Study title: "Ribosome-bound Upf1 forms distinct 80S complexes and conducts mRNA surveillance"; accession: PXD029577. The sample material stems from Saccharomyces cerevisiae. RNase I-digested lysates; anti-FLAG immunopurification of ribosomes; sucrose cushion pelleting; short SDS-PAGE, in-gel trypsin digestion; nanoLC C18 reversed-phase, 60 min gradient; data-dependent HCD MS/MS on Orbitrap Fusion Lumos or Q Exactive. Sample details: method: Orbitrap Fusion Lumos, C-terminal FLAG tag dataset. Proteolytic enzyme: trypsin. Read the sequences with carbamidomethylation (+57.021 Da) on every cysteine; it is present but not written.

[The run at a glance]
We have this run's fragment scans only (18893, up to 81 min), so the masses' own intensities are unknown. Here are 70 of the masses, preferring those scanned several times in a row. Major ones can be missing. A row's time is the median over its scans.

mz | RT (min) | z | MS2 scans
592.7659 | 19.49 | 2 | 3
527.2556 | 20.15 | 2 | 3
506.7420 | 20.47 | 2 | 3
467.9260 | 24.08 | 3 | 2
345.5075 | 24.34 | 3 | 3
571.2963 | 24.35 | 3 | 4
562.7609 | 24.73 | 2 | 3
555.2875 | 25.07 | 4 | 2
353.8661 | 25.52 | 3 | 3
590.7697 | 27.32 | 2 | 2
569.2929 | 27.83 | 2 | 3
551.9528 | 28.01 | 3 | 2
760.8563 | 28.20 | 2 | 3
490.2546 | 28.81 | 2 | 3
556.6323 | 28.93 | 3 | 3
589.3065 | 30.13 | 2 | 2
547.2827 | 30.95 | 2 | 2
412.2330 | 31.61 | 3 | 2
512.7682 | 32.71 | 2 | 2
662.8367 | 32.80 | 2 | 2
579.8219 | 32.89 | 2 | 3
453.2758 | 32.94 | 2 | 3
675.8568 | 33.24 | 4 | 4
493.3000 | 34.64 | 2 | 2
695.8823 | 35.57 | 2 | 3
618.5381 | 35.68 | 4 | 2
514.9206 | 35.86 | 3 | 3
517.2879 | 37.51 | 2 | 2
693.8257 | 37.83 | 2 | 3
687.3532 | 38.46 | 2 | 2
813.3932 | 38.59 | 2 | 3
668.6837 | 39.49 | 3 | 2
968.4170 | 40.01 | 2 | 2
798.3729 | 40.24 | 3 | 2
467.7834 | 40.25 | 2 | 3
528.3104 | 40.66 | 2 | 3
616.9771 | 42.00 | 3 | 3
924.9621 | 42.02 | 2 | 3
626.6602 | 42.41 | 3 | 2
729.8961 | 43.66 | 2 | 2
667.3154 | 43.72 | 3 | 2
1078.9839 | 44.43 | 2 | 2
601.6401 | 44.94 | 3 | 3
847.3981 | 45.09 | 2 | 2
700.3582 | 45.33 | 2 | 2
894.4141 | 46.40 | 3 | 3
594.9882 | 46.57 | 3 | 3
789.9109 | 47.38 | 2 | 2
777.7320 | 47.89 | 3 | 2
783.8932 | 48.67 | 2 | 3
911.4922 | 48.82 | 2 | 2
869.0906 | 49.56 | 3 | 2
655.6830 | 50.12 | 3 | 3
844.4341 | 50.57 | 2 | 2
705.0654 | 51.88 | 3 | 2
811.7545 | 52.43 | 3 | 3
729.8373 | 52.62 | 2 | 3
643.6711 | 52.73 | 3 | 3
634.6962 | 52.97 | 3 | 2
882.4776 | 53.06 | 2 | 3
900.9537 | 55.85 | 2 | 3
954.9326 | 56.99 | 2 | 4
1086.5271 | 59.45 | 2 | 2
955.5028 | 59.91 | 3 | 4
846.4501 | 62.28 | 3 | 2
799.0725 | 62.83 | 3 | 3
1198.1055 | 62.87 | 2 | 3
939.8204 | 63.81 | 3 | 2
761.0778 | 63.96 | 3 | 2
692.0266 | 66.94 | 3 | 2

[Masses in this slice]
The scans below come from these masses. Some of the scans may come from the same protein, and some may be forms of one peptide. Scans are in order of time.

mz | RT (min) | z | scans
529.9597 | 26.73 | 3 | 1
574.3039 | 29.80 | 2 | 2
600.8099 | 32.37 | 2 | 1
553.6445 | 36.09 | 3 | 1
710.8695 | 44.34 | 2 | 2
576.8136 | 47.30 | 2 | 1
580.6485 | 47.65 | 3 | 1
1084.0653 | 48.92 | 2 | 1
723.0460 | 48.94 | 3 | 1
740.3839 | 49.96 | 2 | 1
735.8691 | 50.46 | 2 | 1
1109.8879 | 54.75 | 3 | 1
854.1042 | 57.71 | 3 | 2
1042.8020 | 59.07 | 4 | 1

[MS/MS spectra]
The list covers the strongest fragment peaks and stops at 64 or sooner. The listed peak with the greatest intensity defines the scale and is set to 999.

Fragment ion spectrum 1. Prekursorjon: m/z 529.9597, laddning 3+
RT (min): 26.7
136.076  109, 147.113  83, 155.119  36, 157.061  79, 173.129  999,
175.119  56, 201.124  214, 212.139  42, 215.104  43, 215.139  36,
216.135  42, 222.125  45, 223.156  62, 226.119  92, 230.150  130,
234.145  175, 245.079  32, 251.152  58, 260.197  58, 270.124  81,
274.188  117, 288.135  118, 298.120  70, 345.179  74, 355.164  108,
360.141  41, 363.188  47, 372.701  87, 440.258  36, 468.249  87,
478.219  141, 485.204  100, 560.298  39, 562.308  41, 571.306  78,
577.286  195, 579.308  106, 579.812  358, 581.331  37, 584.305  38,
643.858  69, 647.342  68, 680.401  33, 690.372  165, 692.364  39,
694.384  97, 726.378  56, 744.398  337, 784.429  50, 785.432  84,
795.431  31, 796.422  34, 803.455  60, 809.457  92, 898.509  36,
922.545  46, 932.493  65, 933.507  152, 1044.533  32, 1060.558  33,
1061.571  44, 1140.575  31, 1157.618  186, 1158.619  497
Best match: TVTKPQEIIVDESK with an M+1 precursor
Match probability: 90%
Peak annotations:
136.076  109 = unassigned, 147.113  83 = y1, 155.119  36 = unassigned, 157.061  79 = unassigned, 173.129  999 = a2,
175.119  56 = unassigned, 201.124  214 = b2, 212.139  42 = internal-TK-H2O, 215.104  43 = internal-VD, 215.139  36 = unassigned,
216.135  42 = y2-H2O, 222.125  45 = unassigned, 223.156  62 = unassigned, 226.119  92 = internal-PQ, 230.150  130 = internal-TK,
234.145  175 = y2, 245.079  32 = internal-DE, 251.152  58 = unassigned, 260.197  58 = unassigned, 270.124  81 = unassigned,
274.188  117 = unassigned, 288.135  118 = unassigned, 298.120  70 = unassigned, 345.179  74 = y3-H2O, 355.164  108 = internal-PQE,
360.141  41 = unassigned, 363.188  47 = y3, 372.701  87 = unassigned, 440.258  36 = b8-H2O^2, 468.249  87 = internal-PQEI,
478.219  141 = y4, 485.204  100 = unassigned, 560.298  39 = unassigned, 562.308  41 = unassigned, 571.306  78 = unassigned,
577.286  195 = y5, 579.308  106 = y10^2, 579.812  358 = y10^2 M+1, 581.331  37 = internal-PQEII, 584.305  38 = unassigned,
643.858  69 = unassigned, 647.342  68 = unassigned, 680.401  33 = internal-PQEIIV, 690.372  165 = y6, 692.364  39 = unassigned,
694.384  97 = unassigned, 726.378  56 = unassigned, 744.398  337 = unassigned, 784.429  50 = b7, 785.432  84 = y7-H2O,
795.431  31 = unassigned, 796.422  34 = unassigned, 803.455  60 = y7, 809.457  92 = unassigned, 898.509  36 = unassigned,
922.545  46 = unassigned, 932.493  65 = y8, 933.507  152 = unassigned, 1044.533  32 = unassigned, 1060.558  33 = y9,
1061.571  44 = unassigned, 1140.575  31 = y10-NH3, 1157.618  186 = y10, 1158.619  497 = y10 M+1

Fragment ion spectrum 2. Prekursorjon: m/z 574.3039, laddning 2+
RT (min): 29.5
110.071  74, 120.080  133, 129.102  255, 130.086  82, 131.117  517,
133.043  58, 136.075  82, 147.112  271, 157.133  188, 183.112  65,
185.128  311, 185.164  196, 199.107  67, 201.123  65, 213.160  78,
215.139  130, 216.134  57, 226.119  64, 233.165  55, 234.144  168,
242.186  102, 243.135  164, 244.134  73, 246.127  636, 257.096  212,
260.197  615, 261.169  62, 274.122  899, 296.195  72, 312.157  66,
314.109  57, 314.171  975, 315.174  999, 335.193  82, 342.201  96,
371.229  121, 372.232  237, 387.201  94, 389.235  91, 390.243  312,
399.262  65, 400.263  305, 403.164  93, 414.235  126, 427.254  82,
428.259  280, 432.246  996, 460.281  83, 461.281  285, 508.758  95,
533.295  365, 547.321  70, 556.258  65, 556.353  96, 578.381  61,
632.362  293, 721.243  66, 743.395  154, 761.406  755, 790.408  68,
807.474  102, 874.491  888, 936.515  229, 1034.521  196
Best match: LCIEVTPTSK
Match probability: 99%
Peak annotations:
110.071  74 = unassigned, 120.080  133 = unassigned, 129.102  255 = y1-H2O, 130.086  82 = y1-NH3, 131.117  517 = unassigned,
133.043  58 = Imm-C(cam), 136.075  82 = unassigned, 147.112  271 = y1, 157.133  188 = unassigned, 183.112  65 = internal-VT-H2O,
185.128  311 = unassigned, 185.164  196 = unassigned, 199.107  67 = internal-TP, 201.123  65 = internal-VT, 213.160  78 = unassigned,
215.139  130 = internal-IE-CO, 216.134  57 = y2-H2O, 226.119  64 = unassigned, 233.165  55 = unassigned, 234.144  168 = y2,
242.186  102 = unassigned, 243.135  164 = internal-IE, 244.134  73 = unassigned, 246.127  636 = a2, 257.096  212 = unassigned,
260.197  615 = unassigned, 261.169  62 = unassigned, 274.122  899 = b2, 296.195  72 = unassigned, 312.157  66 = unassigned,
314.109  57 = unassigned, 314.171  975 = unassigned, 315.174  999 = unassigned, 335.193  82 = y3, 342.201  96 = internal-IEV,
371.229  121 = unassigned, 372.232  237 = unassigned, 387.201  94 = b3, 389.235  91 = unassigned, 390.243  312 = unassigned,
399.262  65 = unassigned, 400.263  305 = unassigned, 403.164  93 = internal-CIE, 414.235  126 = y4-H2O, 427.254  82 = unassigned,
428.259  280 = unassigned, 432.246  996 = y4, 460.281  83 = unassigned, 461.281  285 = unassigned, 508.758  95 = y9-H2O^2,
533.295  365 = y5, 547.321  70 = unassigned, 556.258  65 = unassigned, 556.353  96 = unassigned, 578.381  61 = unassigned,
632.362  293 = y6, 721.243  66 = unassigned, 743.395  154 = y7-H2O, 761.406  755 = y7, 790.408  68 = unassigned,
807.474  102 = unassigned, 874.491  888 = y8, 936.515  229 = unassigned, 1034.521  196 = y9

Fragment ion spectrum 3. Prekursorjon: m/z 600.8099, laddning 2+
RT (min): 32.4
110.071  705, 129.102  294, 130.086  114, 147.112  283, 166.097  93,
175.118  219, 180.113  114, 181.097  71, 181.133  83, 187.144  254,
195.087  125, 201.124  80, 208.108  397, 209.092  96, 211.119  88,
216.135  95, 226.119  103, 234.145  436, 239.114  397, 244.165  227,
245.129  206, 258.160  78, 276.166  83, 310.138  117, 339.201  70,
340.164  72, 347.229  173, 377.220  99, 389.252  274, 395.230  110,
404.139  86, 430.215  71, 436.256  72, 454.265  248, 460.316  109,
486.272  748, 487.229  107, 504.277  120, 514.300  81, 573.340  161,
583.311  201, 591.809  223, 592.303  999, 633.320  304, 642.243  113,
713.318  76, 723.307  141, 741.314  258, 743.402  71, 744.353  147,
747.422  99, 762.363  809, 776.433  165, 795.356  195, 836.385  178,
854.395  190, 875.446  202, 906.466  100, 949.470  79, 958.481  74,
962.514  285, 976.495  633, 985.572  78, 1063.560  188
Best match: HTWGCVLLSK
Match probability: 90%
Peak annotations:
110.071  705 = Imm-H, 129.102  294 = y1-H2O, 130.086  114 = y1-NH3, 147.112  283 = y1, 166.097  93 = unassigned,
175.118  219 = unassigned, 180.113  114 = unassigned, 181.097  71 = unassigned, 181.133  83 = unassigned, 187.144  254 = unassigned,
195.087  125 = unassigned, 201.124  80 = unassigned, 208.108  397 = unassigned, 209.092  96 = unassigned, 211.119  88 = a2,
216.135  95 = y2-H2O, 226.119  103 = unassigned, 234.145  436 = y2, 239.114  397 = b2, 244.165  227 = unassigned,
245.129  206 = unassigned, 258.160  78 = unassigned, 276.166  83 = unassigned, 310.138  117 = unassigned, 339.201  70 = unassigned,
340.164  72 = unassigned, 347.229  173 = y3, 377.220  99 = unassigned, 389.252  274 = unassigned, 395.230  110 = unassigned,
404.139  86 = internal-WGC, 430.215  71 = unassigned, 436.256  72 = unassigned, 454.265  248 = unassigned, 460.316  109 = y4,
486.272  748 = internal-CVLL, 487.229  107 = unassigned, 504.277  120 = unassigned, 514.300  81 = unassigned, 573.340  161 = unassigned,
583.311  201 = unassigned, 591.809  223 = prec-H2O^2, 592.303  999 = prec-NH3^2, 633.320  304 = unassigned, 642.243  113 = b5,
713.318  76 = a6, 723.307  141 = b6-H2O, 741.314  258 = b6, 743.402  71 = unassigned, 744.353  147 = unassigned,
747.422  99 = unassigned, 762.363  809 = unassigned, 776.433  165 = y7, 795.356  195 = unassigned, 836.385  178 = b7-H2O,
854.395  190 = b7, 875.446  202 = unassigned, 906.466  100 = unassigned, 949.470  79 = b8-H2O, 958.481  74 = unassigned,
962.514  285 = y8, 976.495  633 = unassigned, 985.572  78 = unassigned, 1063.560  188 = y9

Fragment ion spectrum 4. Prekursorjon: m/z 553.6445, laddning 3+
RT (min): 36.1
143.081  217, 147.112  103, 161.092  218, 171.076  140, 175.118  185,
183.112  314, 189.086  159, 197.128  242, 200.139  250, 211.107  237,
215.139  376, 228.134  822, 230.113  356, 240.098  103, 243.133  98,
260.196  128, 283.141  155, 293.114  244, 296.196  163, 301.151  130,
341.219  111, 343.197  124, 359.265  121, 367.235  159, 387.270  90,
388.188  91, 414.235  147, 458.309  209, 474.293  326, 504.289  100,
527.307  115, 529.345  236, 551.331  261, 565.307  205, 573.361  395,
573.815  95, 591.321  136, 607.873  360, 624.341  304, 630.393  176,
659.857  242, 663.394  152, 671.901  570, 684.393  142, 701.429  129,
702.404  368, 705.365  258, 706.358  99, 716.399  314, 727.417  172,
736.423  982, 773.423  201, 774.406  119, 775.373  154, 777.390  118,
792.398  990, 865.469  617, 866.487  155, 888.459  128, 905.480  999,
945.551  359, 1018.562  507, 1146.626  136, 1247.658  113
Best match: LNLATQILSNSSNRK
Match probability: 99%
Peak annotations:
143.081  217 = unassigned, 147.112  103 = y1, 161.092  218 = unassigned, 171.076  140 = unassigned, 175.118  185 = unassigned,
183.112  314 = unassigned, 189.086  159 = unassigned, 197.128  242 = unassigned, 200.139  250 = a2, 211.107  237 = b2-NH3,
215.139  376 = unassigned, 228.134  822 = b2, 230.113  356 = internal-TQ, 240.098  103 = unassigned, 243.133  98 = unassigned,
260.196  128 = unassigned, 283.141  155 = internal-ATQ-H2O, 293.114  244 = unassigned, 296.196  163 = unassigned, 301.151  130 = internal-ATQ,
341.219  111 = b3, 343.197  124 = internal-TQI, 359.265  121 = unassigned, 367.235  159 = unassigned, 387.270  90 = unassigned,
388.188  91 = y7-NH3^2, 414.235  147 = internal-LATQ, 458.309  209 = unassigned, 474.293  326 = unassigned, 504.289  100 = y4,
527.307  115 = unassigned, 529.345  236 = unassigned, 551.331  261 = unassigned, 565.307  205 = y10-NH3^2, 573.361  395 = unassigned,
573.815  95 = y10^2, 591.321  136 = y5, 607.873  360 = unassigned, 624.341  304 = y11^2, 630.393  176 = unassigned,
659.857  242 = y12^2, 663.394  152 = unassigned, 671.901  570 = unassigned, 684.393  142 = unassigned, 701.429  129 = unassigned,
702.404  368 = unassigned, 705.365  258 = y6, 706.358  99 = unassigned, 716.399  314 = y13^2, 727.417  172 = unassigned,
736.423  982 = unassigned, 773.423  201 = y14^2, 774.406  119 = unassigned, 775.373  154 = y7-NH3, 777.390  118 = unassigned,
792.398  990 = y7, 865.469  617 = unassigned, 866.487  155 = unassigned, 888.459  128 = y8-NH3, 905.480  999 = y8,
945.551  359 = unassigned, 1018.562  507 = y9, 1146.626  136 = y10, 1247.658  113 = y11

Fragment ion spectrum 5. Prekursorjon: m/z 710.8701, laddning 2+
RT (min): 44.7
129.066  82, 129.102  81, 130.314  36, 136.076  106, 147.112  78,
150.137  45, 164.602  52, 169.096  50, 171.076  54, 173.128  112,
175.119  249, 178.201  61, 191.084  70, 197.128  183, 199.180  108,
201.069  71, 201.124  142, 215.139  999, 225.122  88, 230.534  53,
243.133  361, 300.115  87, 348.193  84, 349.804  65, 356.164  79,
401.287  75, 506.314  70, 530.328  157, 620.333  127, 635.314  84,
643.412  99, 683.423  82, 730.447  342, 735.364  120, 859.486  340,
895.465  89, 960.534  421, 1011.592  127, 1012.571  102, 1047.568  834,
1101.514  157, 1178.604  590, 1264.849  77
Best match: EIMSTESLELLR
Match probability: 99%
Peak annotations:
129.066  82 = unassigned, 129.102  81 = unassigned, 130.314  36 = unassigned, 136.076  106 = unassigned, 147.112  78 = unassigned,
150.137  45 = unassigned, 164.602  52 = unassigned, 169.096  50 = unassigned, 171.076  54 = unassigned, 173.128  112 = internal-SL-CO,
175.119  249 = y1, 178.201  61 = unassigned, 191.084  70 = unassigned, 197.128  183 = unassigned, 199.180  108 = unassigned,
201.069  71 = unassigned, 201.124  142 = internal-SL, 215.139  999 = a2, 225.122  88 = b2-H2O, 230.534  53 = unassigned,
243.133  361 = b2, 300.115  87 = unassigned, 348.193  84 = unassigned, 349.804  65 = unassigned, 356.164  79 = b3-H2O,
401.287  75 = y3, 506.314  70 = unassigned, 530.328  157 = y4, 620.333  127 = unassigned, 635.314  84 = unassigned,
643.412  99 = y5, 683.423  82 = unassigned, 730.447  342 = y6, 735.364  120 = unassigned, 859.486  340 = y7,
895.465  89 = unassigned, 960.534  421 = y8, 1011.592  127 = unassigned, 1012.571  102 = unassigned, 1047.568  834 = y9,
1101.514  157 = unassigned, 1178.604  590 = y10, 1264.849  77 = unassigned

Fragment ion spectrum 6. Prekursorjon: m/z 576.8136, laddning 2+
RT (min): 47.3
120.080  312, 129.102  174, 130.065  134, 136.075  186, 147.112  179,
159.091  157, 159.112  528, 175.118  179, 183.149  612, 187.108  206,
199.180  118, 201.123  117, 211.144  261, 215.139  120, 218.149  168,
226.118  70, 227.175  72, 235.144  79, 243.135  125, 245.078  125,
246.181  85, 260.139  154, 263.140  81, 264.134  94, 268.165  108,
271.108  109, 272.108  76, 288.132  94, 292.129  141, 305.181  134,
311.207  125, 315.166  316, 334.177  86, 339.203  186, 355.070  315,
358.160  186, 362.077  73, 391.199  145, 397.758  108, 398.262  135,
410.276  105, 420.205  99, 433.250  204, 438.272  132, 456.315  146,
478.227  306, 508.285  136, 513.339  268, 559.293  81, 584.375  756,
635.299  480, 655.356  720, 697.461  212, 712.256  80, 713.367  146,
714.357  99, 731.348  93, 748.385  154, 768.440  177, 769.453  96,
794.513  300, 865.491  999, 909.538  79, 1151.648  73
Best match: WTPIFYAVR
Match probability: 99%
Peak annotations:
120.080  312 = Imm-F, 129.102  174 = unassigned, 130.065  134 = unassigned, 136.075  186 = Imm-Y, 147.112  179 = unassigned,
159.091  157 = Imm-W, 159.112  528 = unassigned, 175.118  179 = y1, 183.149  612 = unassigned, 187.108  206 = unassigned,
199.180  118 = unassigned, 201.123  117 = unassigned, 211.144  261 = unassigned, 215.139  120 = unassigned, 218.149  168 = unassigned,
226.118  70 = unassigned, 227.175  72 = unassigned, 235.144  79 = unassigned, 243.135  125 = unassigned, 245.078  125 = unassigned,
246.181  85 = unassigned, 260.139  154 = a2, 263.140  81 = unassigned, 264.134  94 = unassigned, 268.165  108 = unassigned,
271.108  109 = unassigned, 272.108  76 = unassigned, 288.132  94 = b2, 292.129  141 = unassigned, 305.181  134 = unassigned,
311.207  125 = unassigned, 315.166  316 = unassigned, 334.177  86 = internal-YAV, 339.203  186 = unassigned, 355.070  315 = unassigned,
358.160  186 = unassigned, 362.077  73 = unassigned, 391.199  145 = unassigned, 397.758  108 = unassigned, 398.262  135 = unassigned,
410.276  105 = unassigned, 420.205  99 = unassigned, 433.250  204 = y7^2, 438.272  132 = unassigned, 456.315  146 = unassigned,
478.227  306 = unassigned, 508.285  136 = y4, 513.339  268 = unassigned, 559.293  81 = unassigned, 584.375  756 = unassigned,
635.299  480 = unassigned, 655.356  720 = y5, 697.461  212 = unassigned, 712.256  80 = unassigned, 713.367  146 = unassigned,
714.357  99 = unassigned, 731.348  93 = unassigned, 748.385  154 = unassigned, 768.440  177 = y6, 769.453  96 = unassigned,
794.513  300 = unassigned, 865.491  999 = y7, 909.538  79 = unassigned, 1151.648  73 = unassigned
Likely also present: LLEAYFDEISQDTGK, charge 3, m/z 576.95; its peaks: y1 (147.112), b2 (227.175), y3 (305.181), y4 (420.205), y6 (635.299), y7 (748.385)

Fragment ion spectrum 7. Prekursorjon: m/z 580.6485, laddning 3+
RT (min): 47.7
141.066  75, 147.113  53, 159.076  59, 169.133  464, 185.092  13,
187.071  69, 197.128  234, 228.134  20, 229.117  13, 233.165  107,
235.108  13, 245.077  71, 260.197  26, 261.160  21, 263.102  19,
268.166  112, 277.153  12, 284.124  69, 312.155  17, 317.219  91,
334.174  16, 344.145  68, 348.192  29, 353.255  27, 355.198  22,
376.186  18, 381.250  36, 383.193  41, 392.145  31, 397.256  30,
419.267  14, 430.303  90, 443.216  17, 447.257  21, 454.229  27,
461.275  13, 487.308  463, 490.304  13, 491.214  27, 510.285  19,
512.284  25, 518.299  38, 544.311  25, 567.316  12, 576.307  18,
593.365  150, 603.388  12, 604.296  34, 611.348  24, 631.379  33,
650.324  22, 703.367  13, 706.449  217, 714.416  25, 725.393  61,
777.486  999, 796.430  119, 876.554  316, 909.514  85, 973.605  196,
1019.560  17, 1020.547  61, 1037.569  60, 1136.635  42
Best match: LFDEVVQLANVDHLK
Match probability: 99%
Peak annotations:
141.066  75 = unassigned, 147.113  53 = y1, 159.076  59 = unassigned, 169.133  464 = unassigned, 185.092  13 = unassigned,
187.071  69 = unassigned, 197.128  234 = unassigned, 228.134  20 = unassigned, 229.117  13 = unassigned, 233.165  107 = a2,
235.108  13 = unassigned, 245.077  71 = unassigned, 260.197  26 = y2, 261.160  21 = b2, 263.102  19 = unassigned,
268.166  112 = unassigned, 277.153  12 = unassigned, 284.124  69 = unassigned, 312.155  17 = unassigned, 317.219  91 = unassigned,
334.174  16 = unassigned, 344.145  68 = unassigned, 348.192  29 = a3, 353.255  27 = unassigned, 355.198  22 = unassigned,
376.186  18 = b3, 381.250  36 = unassigned, 383.193  41 = unassigned, 392.145  31 = unassigned, 397.256  30 = y3,
419.267  14 = unassigned, 430.303  90 = unassigned, 443.216  17 = unassigned, 447.257  21 = unassigned, 454.229  27 = unassigned,
461.275  13 = unassigned, 487.308  463 = unassigned, 490.304  13 = unassigned, 491.214  27 = unassigned, 510.285  19 = y9-H2O^2,
512.284  25 = y4, 518.299  38 = unassigned, 544.311  25 = unassigned, 567.316  12 = unassigned, 576.307  18 = unassigned,
593.365  150 = unassigned, 603.388  12 = unassigned, 604.296  34 = b5, 611.348  24 = y5, 631.379  33 = unassigned,
650.324  22 = unassigned, 703.367  13 = b6, 706.449  217 = unassigned, 714.416  25 = unassigned, 725.393  61 = y6,
777.486  999 = unassigned, 796.430  119 = y7, 876.554  316 = unassigned, 909.514  85 = y8, 973.605  196 = unassigned,
1019.560  17 = y9-H2O, 1020.547  61 = y9-NH3, 1037.569  60 = y9, 1136.635  42 = y10

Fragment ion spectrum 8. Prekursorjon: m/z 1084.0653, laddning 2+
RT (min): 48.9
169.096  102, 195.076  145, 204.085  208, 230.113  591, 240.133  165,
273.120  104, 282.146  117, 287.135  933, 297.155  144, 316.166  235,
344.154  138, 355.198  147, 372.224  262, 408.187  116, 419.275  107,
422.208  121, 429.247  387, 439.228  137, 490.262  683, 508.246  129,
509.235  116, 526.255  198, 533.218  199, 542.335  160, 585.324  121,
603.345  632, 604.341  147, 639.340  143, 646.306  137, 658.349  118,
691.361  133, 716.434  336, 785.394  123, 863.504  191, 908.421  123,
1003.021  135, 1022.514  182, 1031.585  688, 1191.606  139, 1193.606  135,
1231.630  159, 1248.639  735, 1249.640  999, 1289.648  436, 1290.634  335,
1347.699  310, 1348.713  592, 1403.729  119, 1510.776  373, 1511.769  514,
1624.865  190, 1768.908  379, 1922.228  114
Best match: TQGIGSIYVGCPAFIIGNTAK
Match probability: 99%
Peak annotations:
169.096  102 = internal-PA, 195.076  145 = unassigned, 204.085  208 = unassigned, 230.113  591 = b2, 240.133  165 = unassigned,
273.120  104 = internal-GNT, 282.146  117 = unassigned, 287.135  933 = b3, 297.155  144 = unassigned, 316.166  235 = internal-PAF,
344.154  138 = internal-GNTA, 355.198  147 = unassigned, 372.224  262 = unassigned, 408.187  116 = unassigned, 419.275  107 = unassigned,
422.208  121 = unassigned, 429.247  387 = internal-PAFI, 439.228  137 = b5-H2O, 490.262  683 = y5, 508.246  129 = unassigned,
509.235  116 = unassigned, 526.255  198 = b6-H2O, 533.218  199 = unassigned, 542.335  160 = internal-PAFII, 585.324  121 = unassigned,
603.345  632 = y6, 604.341  147 = unassigned, 639.340  143 = b7-H2O, 646.306  137 = unassigned, 658.349  118 = unassigned,
691.361  133 = unassigned, 716.434  336 = y7, 785.394  123 = unassigned, 863.504  191 = y8, 908.421  123 = unassigned,
1003.021  135 = unassigned, 1022.514  182 = unassigned, 1031.585  688 = y10, 1191.606  139 = y11, 1193.606  135 = unassigned,
1231.630  159 = y12-NH3, 1248.639  735 = y12, 1249.640  999 = y12 M+1, 1289.648  436 = unassigned, 1290.634  335 = unassigned,
1347.699  310 = y13, 1348.713  592 = unassigned, 1403.729  119 = unassigned, 1510.776  373 = y14, 1511.769  514 = y14 M+1,
1624.865  190 = unassigned, 1768.908  379 = unassigned, 1922.228  114 = unassigned

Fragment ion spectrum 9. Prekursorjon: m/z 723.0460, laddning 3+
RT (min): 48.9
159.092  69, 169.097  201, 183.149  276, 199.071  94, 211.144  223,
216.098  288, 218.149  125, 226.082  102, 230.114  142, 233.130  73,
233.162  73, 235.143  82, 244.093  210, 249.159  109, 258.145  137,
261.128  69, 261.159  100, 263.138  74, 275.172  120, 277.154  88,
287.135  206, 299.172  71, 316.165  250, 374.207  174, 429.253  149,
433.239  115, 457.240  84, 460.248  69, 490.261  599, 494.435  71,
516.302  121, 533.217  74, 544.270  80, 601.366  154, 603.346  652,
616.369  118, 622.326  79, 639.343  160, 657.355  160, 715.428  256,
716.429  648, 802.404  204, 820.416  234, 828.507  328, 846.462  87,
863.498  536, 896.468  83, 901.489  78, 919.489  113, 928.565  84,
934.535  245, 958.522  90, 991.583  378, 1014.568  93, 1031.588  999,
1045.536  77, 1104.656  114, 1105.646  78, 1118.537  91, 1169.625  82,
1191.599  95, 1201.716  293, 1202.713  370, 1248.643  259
Same neutral mass as scan 8, in a different charge state and at about the same time. Recurring here: scan 8's b2, b3, y5, y6, y7, y8, y10 and y12.
Best match: TQGIGSIYVGCPAFIIGNTAK
Match probability: 99%
Peak annotations:
159.092  69 = unassigned, 169.097  201 = internal-PA, 183.149  276 = unassigned, 199.071  94 = unassigned, 211.144  223 = unassigned,
216.098  288 = internal-NT, 218.149  125 = y2, 226.082  102 = unassigned, 230.114  142 = b2, 233.130  73 = unassigned,
233.162  73 = internal-FI-CO, 235.143  82 = internal-YV-CO, 244.093  210 = unassigned, 249.159  109 = internal-IY-CO, 258.145  137 = internal-IGS,
261.128  69 = unassigned, 261.159  100 = internal-FI, 263.138  74 = internal-YV, 275.172  120 = unassigned, 277.154  88 = internal-IY,
287.135  206 = b3, 299.172  71 = internal-QGI, 316.165  250 = internal-PAF, 374.207  174 = unassigned, 429.253  149 = unassigned,
433.239  115 = y4, 457.240  84 = b5, 460.248  69 = unassigned, 490.261  599 = y5, 494.435  71 = unassigned,
516.302  121 = y10^2, 533.217  74 = unassigned, 544.270  80 = b6, 601.366  154 = unassigned, 603.346  652 = y6,
616.369  118 = unassigned, 622.326  79 = unassigned, 639.343  160 = b7-H2O, 657.355  160 = b7, 715.428  256 = unassigned,
716.429  648 = y7, 802.404  204 = b8-H2O, 820.416  234 = b8, 828.507  328 = unassigned, 846.462  87 = y8-NH3,
863.498  536 = y8, 896.468  83 = unassigned, 901.489  78 = unassigned, 919.489  113 = b9, 928.565  84 = unassigned,
934.535  245 = y9, 958.522  90 = unassigned, 991.583  378 = unassigned, 1014.568  93 = y10-NH3, 1031.588  999 = y10,
1045.536  77 = unassigned, 1104.656  114 = unassigned, 1105.646  78 = unassigned, 1118.537  91 = b11-H2O, 1169.625  82 = unassigned,
1191.599  95 = unassigned, 1201.716  293 = unassigned, 1202.713  370 = unassigned, 1248.643  259 = y12

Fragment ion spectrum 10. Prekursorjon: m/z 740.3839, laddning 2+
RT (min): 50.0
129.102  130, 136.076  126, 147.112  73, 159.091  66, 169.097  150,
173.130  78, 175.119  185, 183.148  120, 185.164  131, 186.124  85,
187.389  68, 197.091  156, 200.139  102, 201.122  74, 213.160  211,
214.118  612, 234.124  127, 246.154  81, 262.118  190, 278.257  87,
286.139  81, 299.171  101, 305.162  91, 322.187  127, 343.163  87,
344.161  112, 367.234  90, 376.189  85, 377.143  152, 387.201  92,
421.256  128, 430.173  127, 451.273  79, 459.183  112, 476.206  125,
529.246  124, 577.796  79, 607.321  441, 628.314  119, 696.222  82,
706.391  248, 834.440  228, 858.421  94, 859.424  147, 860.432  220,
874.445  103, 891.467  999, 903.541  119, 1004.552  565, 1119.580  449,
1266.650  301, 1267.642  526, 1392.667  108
Best match: VNFDLGQVGEVFR
Match probability: 99%
Peak annotations:
129.102  130 = unassigned, 136.076  126 = unassigned, 147.112  73 = unassigned, 159.091  66 = unassigned, 169.097  150 = unassigned,
173.130  78 = unassigned, 175.119  185 = y1, 183.148  120 = unassigned, 185.164  131 = unassigned, 186.124  85 = a2,
187.389  68 = unassigned, 197.091  156 = b2-NH3, 200.139  102 = unassigned, 201.122  74 = unassigned, 213.160  211 = unassigned,
214.118  612 = b2, 234.124  127 = internal-NF-CO, 246.154  81 = unassigned, 262.118  190 = internal-NF, 278.257  87 = unassigned,
286.139  81 = internal-DLG, 299.171  101 = internal-LGQ, 305.162  91 = y2-NH3, 322.187  127 = y2, 343.163  87 = unassigned,
344.161  112 = b3-NH3, 367.234  90 = unassigned, 376.189  85 = internal-FDL, 377.143  152 = internal-NFD, 387.201  92 = unassigned,
421.256  128 = y3, 430.173  127 = unassigned, 451.273  79 = unassigned, 459.183  112 = b4-NH3, 476.206  125 = unassigned,
529.246  124 = unassigned, 577.796  79 = unassigned, 607.321  441 = y5, 628.314  119 = b6-H2O, 696.222  82 = unassigned,
706.391  248 = y6, 834.440  228 = y7, 858.421  94 = unassigned, 859.424  147 = unassigned, 860.432  220 = unassigned,
874.445  103 = y8-NH3, 891.467  999 = y8, 903.541  119 = unassigned, 1004.552  565 = y9, 1119.580  449 = y10,
1266.650  301 = y11, 1267.642  526 = unassigned, 1392.667  108 = unassigned

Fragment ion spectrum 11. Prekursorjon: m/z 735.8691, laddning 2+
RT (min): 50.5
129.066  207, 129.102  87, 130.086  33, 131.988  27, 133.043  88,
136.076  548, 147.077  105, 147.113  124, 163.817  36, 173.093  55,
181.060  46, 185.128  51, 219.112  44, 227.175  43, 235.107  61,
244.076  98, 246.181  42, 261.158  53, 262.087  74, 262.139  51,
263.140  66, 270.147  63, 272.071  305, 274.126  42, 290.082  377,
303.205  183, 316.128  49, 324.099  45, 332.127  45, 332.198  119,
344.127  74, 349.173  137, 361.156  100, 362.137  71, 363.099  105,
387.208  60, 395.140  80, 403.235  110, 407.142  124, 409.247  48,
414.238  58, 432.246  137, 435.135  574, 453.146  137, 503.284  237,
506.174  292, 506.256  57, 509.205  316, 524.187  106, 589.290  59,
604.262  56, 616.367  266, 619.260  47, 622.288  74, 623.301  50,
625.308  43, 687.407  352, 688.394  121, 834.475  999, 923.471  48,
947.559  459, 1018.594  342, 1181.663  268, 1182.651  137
Best match: ECYAIFALAEGVK
Match probability: 99%
Peak annotations:
129.066  207 = unassigned, 129.102  87 = y1-H2O, 130.086  33 = y1-NH3, 131.988  27 = unassigned, 133.043  88 = Imm-C(cam),
136.076  548 = Imm-Y, 147.077  105 = unassigned, 147.113  124 = y1, 163.817  36 = unassigned, 173.093  55 = unassigned,
181.060  46 = unassigned, 185.128  51 = internal-AI, 219.112  44 = internal-FA, 227.175  43 = unassigned, 235.107  61 = internal-YA,
244.076  98 = unassigned, 246.181  42 = y2, 261.158  53 = internal-IF, 262.087  74 = a2, 262.139  51 = unassigned,
263.140  66 = unassigned, 270.147  63 = unassigned, 272.071  305 = b2-H2O, 274.126  42 = unassigned, 290.082  377 = b2,
303.205  183 = y3, 316.128  49 = unassigned, 324.099  45 = unassigned, 332.127  45 = unassigned, 332.198  119 = internal-AIF,
344.127  74 = unassigned, 349.173  137 = unassigned, 361.156  100 = unassigned, 362.137  71 = unassigned, 363.099  105 = unassigned,
387.208  60 = unassigned, 395.140  80 = internal-CYA, 403.235  110 = internal-AIFA, 407.142  124 = unassigned, 409.247  48 = unassigned,
414.238  58 = y4-H2O, 432.246  137 = y4, 435.135  574 = b3-H2O, 453.146  137 = b3, 503.284  237 = y5,
506.174  292 = b4-H2O, 506.256  57 = unassigned, 509.205  316 = unassigned, 524.187  106 = b4, 589.290  59 = unassigned,
604.262  56 = unassigned, 616.367  266 = y6, 619.260  47 = b5-H2O, 622.288  74 = unassigned, 623.301  50 = unassigned,
625.308  43 = unassigned, 687.407  352 = y7, 688.394  121 = unassigned, 834.475  999 = y8, 923.471  48 = unassigned,
947.559  459 = y9, 1018.594  342 = y10, 1181.663  268 = y11, 1182.651  137 = unassigned

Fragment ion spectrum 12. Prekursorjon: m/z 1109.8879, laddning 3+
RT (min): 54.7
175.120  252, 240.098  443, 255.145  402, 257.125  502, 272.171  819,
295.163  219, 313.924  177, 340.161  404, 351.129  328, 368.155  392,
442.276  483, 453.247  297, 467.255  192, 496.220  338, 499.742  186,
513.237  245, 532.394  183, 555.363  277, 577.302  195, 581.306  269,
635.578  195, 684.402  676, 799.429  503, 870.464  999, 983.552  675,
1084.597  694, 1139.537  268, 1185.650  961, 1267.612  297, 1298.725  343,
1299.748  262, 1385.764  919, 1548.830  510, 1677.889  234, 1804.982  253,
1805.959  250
Best match: NPQLQQSSQQQQQQQYSLTTLADELGLPR
Match probability: 99%
Peak annotations:
175.120  252 = y1, 240.098  443 = unassigned, 255.145  402 = y2-NH3, 257.125  502 = internal-QQ, 272.171  819 = y2,
295.163  219 = unassigned, 313.924  177 = unassigned, 340.161  404 = b3, 351.129  328 = unassigned, 368.155  392 = unassigned,
442.276  483 = y4, 453.247  297 = b4, 467.255  192 = unassigned, 496.220  338 = unassigned, 499.742  186 = unassigned,
513.237  245 = unassigned, 532.394  183 = unassigned, 555.363  277 = y5, 577.302  195 = unassigned, 581.306  269 = b5,
635.578  195 = unassigned, 684.402  676 = y6, 799.429  503 = y7, 870.464  999 = y8, 983.552  675 = y9,
1084.597  694 = y10, 1139.537  268 = b10, 1185.650  961 = y11, 1267.612  297 = b11, 1298.725  343 = y12,
1299.748  262 = unassigned, 1385.764  919 = y13, 1548.830  510 = y14, 1677.889  234 = unassigned, 1804.982  253 = unassigned,
1805.959  250 = unassigned

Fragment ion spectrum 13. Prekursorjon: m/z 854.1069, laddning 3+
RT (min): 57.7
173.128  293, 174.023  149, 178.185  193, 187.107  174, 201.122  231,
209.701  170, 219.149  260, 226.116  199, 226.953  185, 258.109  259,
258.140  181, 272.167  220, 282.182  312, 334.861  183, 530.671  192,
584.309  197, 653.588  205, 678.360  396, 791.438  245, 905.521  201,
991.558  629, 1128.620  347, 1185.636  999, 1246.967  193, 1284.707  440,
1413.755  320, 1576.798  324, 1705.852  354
Best match: VSLADAAQVEYEVGHSLLGSYVPR
Match probability: 90%
Peak annotations:
173.128  293 = internal-SL-CO, 174.023  149 = unassigned, 178.185  193 = unassigned, 187.107  174 = b2, 201.122  231 = internal-SL,
209.701  170 = unassigned, 219.149  260 = unassigned, 226.116  199 = unassigned, 226.953  185 = unassigned, 258.109  259 = internal-ADA,
258.140  181 = unassigned, 272.167  220 = y2, 282.182  312 = b3-H2O, 334.861  183 = unassigned, 530.671  192 = unassigned,
584.309  197 = y11-H2O^2, 653.588  205 = unassigned, 678.360  396 = y6, 791.438  245 = y7, 905.521  201 = unassigned,
991.558  629 = y9, 1128.620  347 = y10, 1185.636  999 = y11, 1246.967  193 = unassigned, 1284.707  440 = y12,
1413.755  320 = y13, 1576.798  324 = y14, 1705.852  354 = y15

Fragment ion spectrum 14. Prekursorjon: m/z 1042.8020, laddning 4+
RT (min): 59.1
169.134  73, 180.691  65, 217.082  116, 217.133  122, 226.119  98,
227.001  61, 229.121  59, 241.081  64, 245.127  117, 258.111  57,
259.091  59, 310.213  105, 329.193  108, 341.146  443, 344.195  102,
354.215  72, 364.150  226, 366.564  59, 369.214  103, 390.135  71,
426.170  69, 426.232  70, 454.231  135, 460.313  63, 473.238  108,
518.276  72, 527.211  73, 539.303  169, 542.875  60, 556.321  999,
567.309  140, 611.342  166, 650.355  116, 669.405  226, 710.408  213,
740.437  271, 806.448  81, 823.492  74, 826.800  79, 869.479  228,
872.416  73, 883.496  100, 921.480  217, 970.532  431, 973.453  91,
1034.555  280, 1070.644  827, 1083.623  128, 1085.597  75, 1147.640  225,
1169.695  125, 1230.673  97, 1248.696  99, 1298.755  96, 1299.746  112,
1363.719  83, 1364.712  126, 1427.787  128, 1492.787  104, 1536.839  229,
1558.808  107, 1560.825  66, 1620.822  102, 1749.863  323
Best match: LVQGLHSADILTDQEEPFVETPVLPQDLLTEAIPGNIR
Match probability: 90%
Peak annotations:
169.134  73 = unassigned, 180.691  65 = unassigned, 217.082  116 = internal-TD, 217.133  122 = internal-PF-CO, 226.119  98 = internal-PQ,
227.001  61 = unassigned, 229.121  59 = unassigned, 241.081  64 = internal-EE-H2O, 245.127  117 = internal-PF, 258.111  57 = internal-QE,
259.091  59 = internal-EE, 310.213  105 = internal-PVL, 329.193  108 = unassigned, 341.146  443 = internal-PQD, 344.195  102 = internal-PFV,
354.215  72 = unassigned, 364.150  226 = unassigned, 366.564  59 = unassigned, 369.214  103 = unassigned, 390.135  71 = unassigned,
426.170  69 = unassigned, 426.232  70 = unassigned, 454.231  135 = internal-LPQD, 460.313  63 = unassigned, 473.238  108 = internal-EPFV,
518.276  72 = unassigned, 527.211  73 = unassigned, 539.303  169 = unassigned, 542.875  60 = unassigned, 556.321  999 = y5,
567.309  140 = unassigned, 611.342  166 = unassigned, 650.355  116 = internal-PVLPQD, 669.405  226 = y6, 710.408  213 = unassigned,
740.437  271 = y7, 806.448  81 = b8, 823.492  74 = unassigned, 826.800  79 = unassigned, 869.479  228 = y8,
872.416  73 = unassigned, 883.496  100 = unassigned, 921.480  217 = b9, 970.532  431 = y9, 973.453  91 = unassigned,
1034.555  280 = b10, 1070.644  827 = unassigned, 1083.623  128 = y10, 1085.597  75 = unassigned, 1147.640  225 = b11,
1169.695  125 = unassigned, 1230.673  97 = b12-H2O, 1248.696  99 = b12, 1298.755  96 = unassigned, 1299.746  112 = unassigned,
1363.719  83 = b13, 1364.712  126 = b13 M+1, 1427.787  128 = unassigned, 1492.787  104 = unassigned, 1536.839  229 = y14,
1558.808  107 = y28-H2O^2, 1560.825  66 = unassigned, 1620.822  102 = b15, 1749.863  323 = b16

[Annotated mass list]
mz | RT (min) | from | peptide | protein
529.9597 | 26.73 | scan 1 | TVTKPQEIIVDESK with an M+1 precursor | MAK5
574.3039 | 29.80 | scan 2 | LCIEVTPTSK | RLI1
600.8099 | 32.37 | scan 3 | HTWGCVLLSK | CWH43
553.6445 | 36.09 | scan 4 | LNLATQILSNSSNRK | ERJ5
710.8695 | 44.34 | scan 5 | EIMSTESLELLR | POP2
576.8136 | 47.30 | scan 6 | WTPIFYAVR | PHO81
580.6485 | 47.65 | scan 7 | LFDEVVQLANVDHLK | RTT101
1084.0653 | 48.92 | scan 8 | TQGIGSIYVGCPAFIIGNTAK | CTP1
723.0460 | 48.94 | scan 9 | TQGIGSIYVGCPAFIIGNTAK | CTP1
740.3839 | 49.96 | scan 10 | VNFDLGQVGEVFR | LEM3
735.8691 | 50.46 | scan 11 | ECYAIFALAEGVK | WHI3
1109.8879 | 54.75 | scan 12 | NPQLQQSSQQQQQQQYSLTTLADELGLPR | POP2
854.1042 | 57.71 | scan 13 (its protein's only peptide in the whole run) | VSLADAAQVEYEVGHSLLGSYVPR | LDB7 (rests on one peptide)
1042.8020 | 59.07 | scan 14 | LVQGLHSADILTDQEEPFVETPVLPQDLLTEAIPGNIR | RAD3

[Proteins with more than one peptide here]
- Scans 5 and 12: 2 peptides of Poly(A) ribonuclease POP2 (POP2, P39008). These scans cover residues 255-266 and 356-384 of its 433 residues.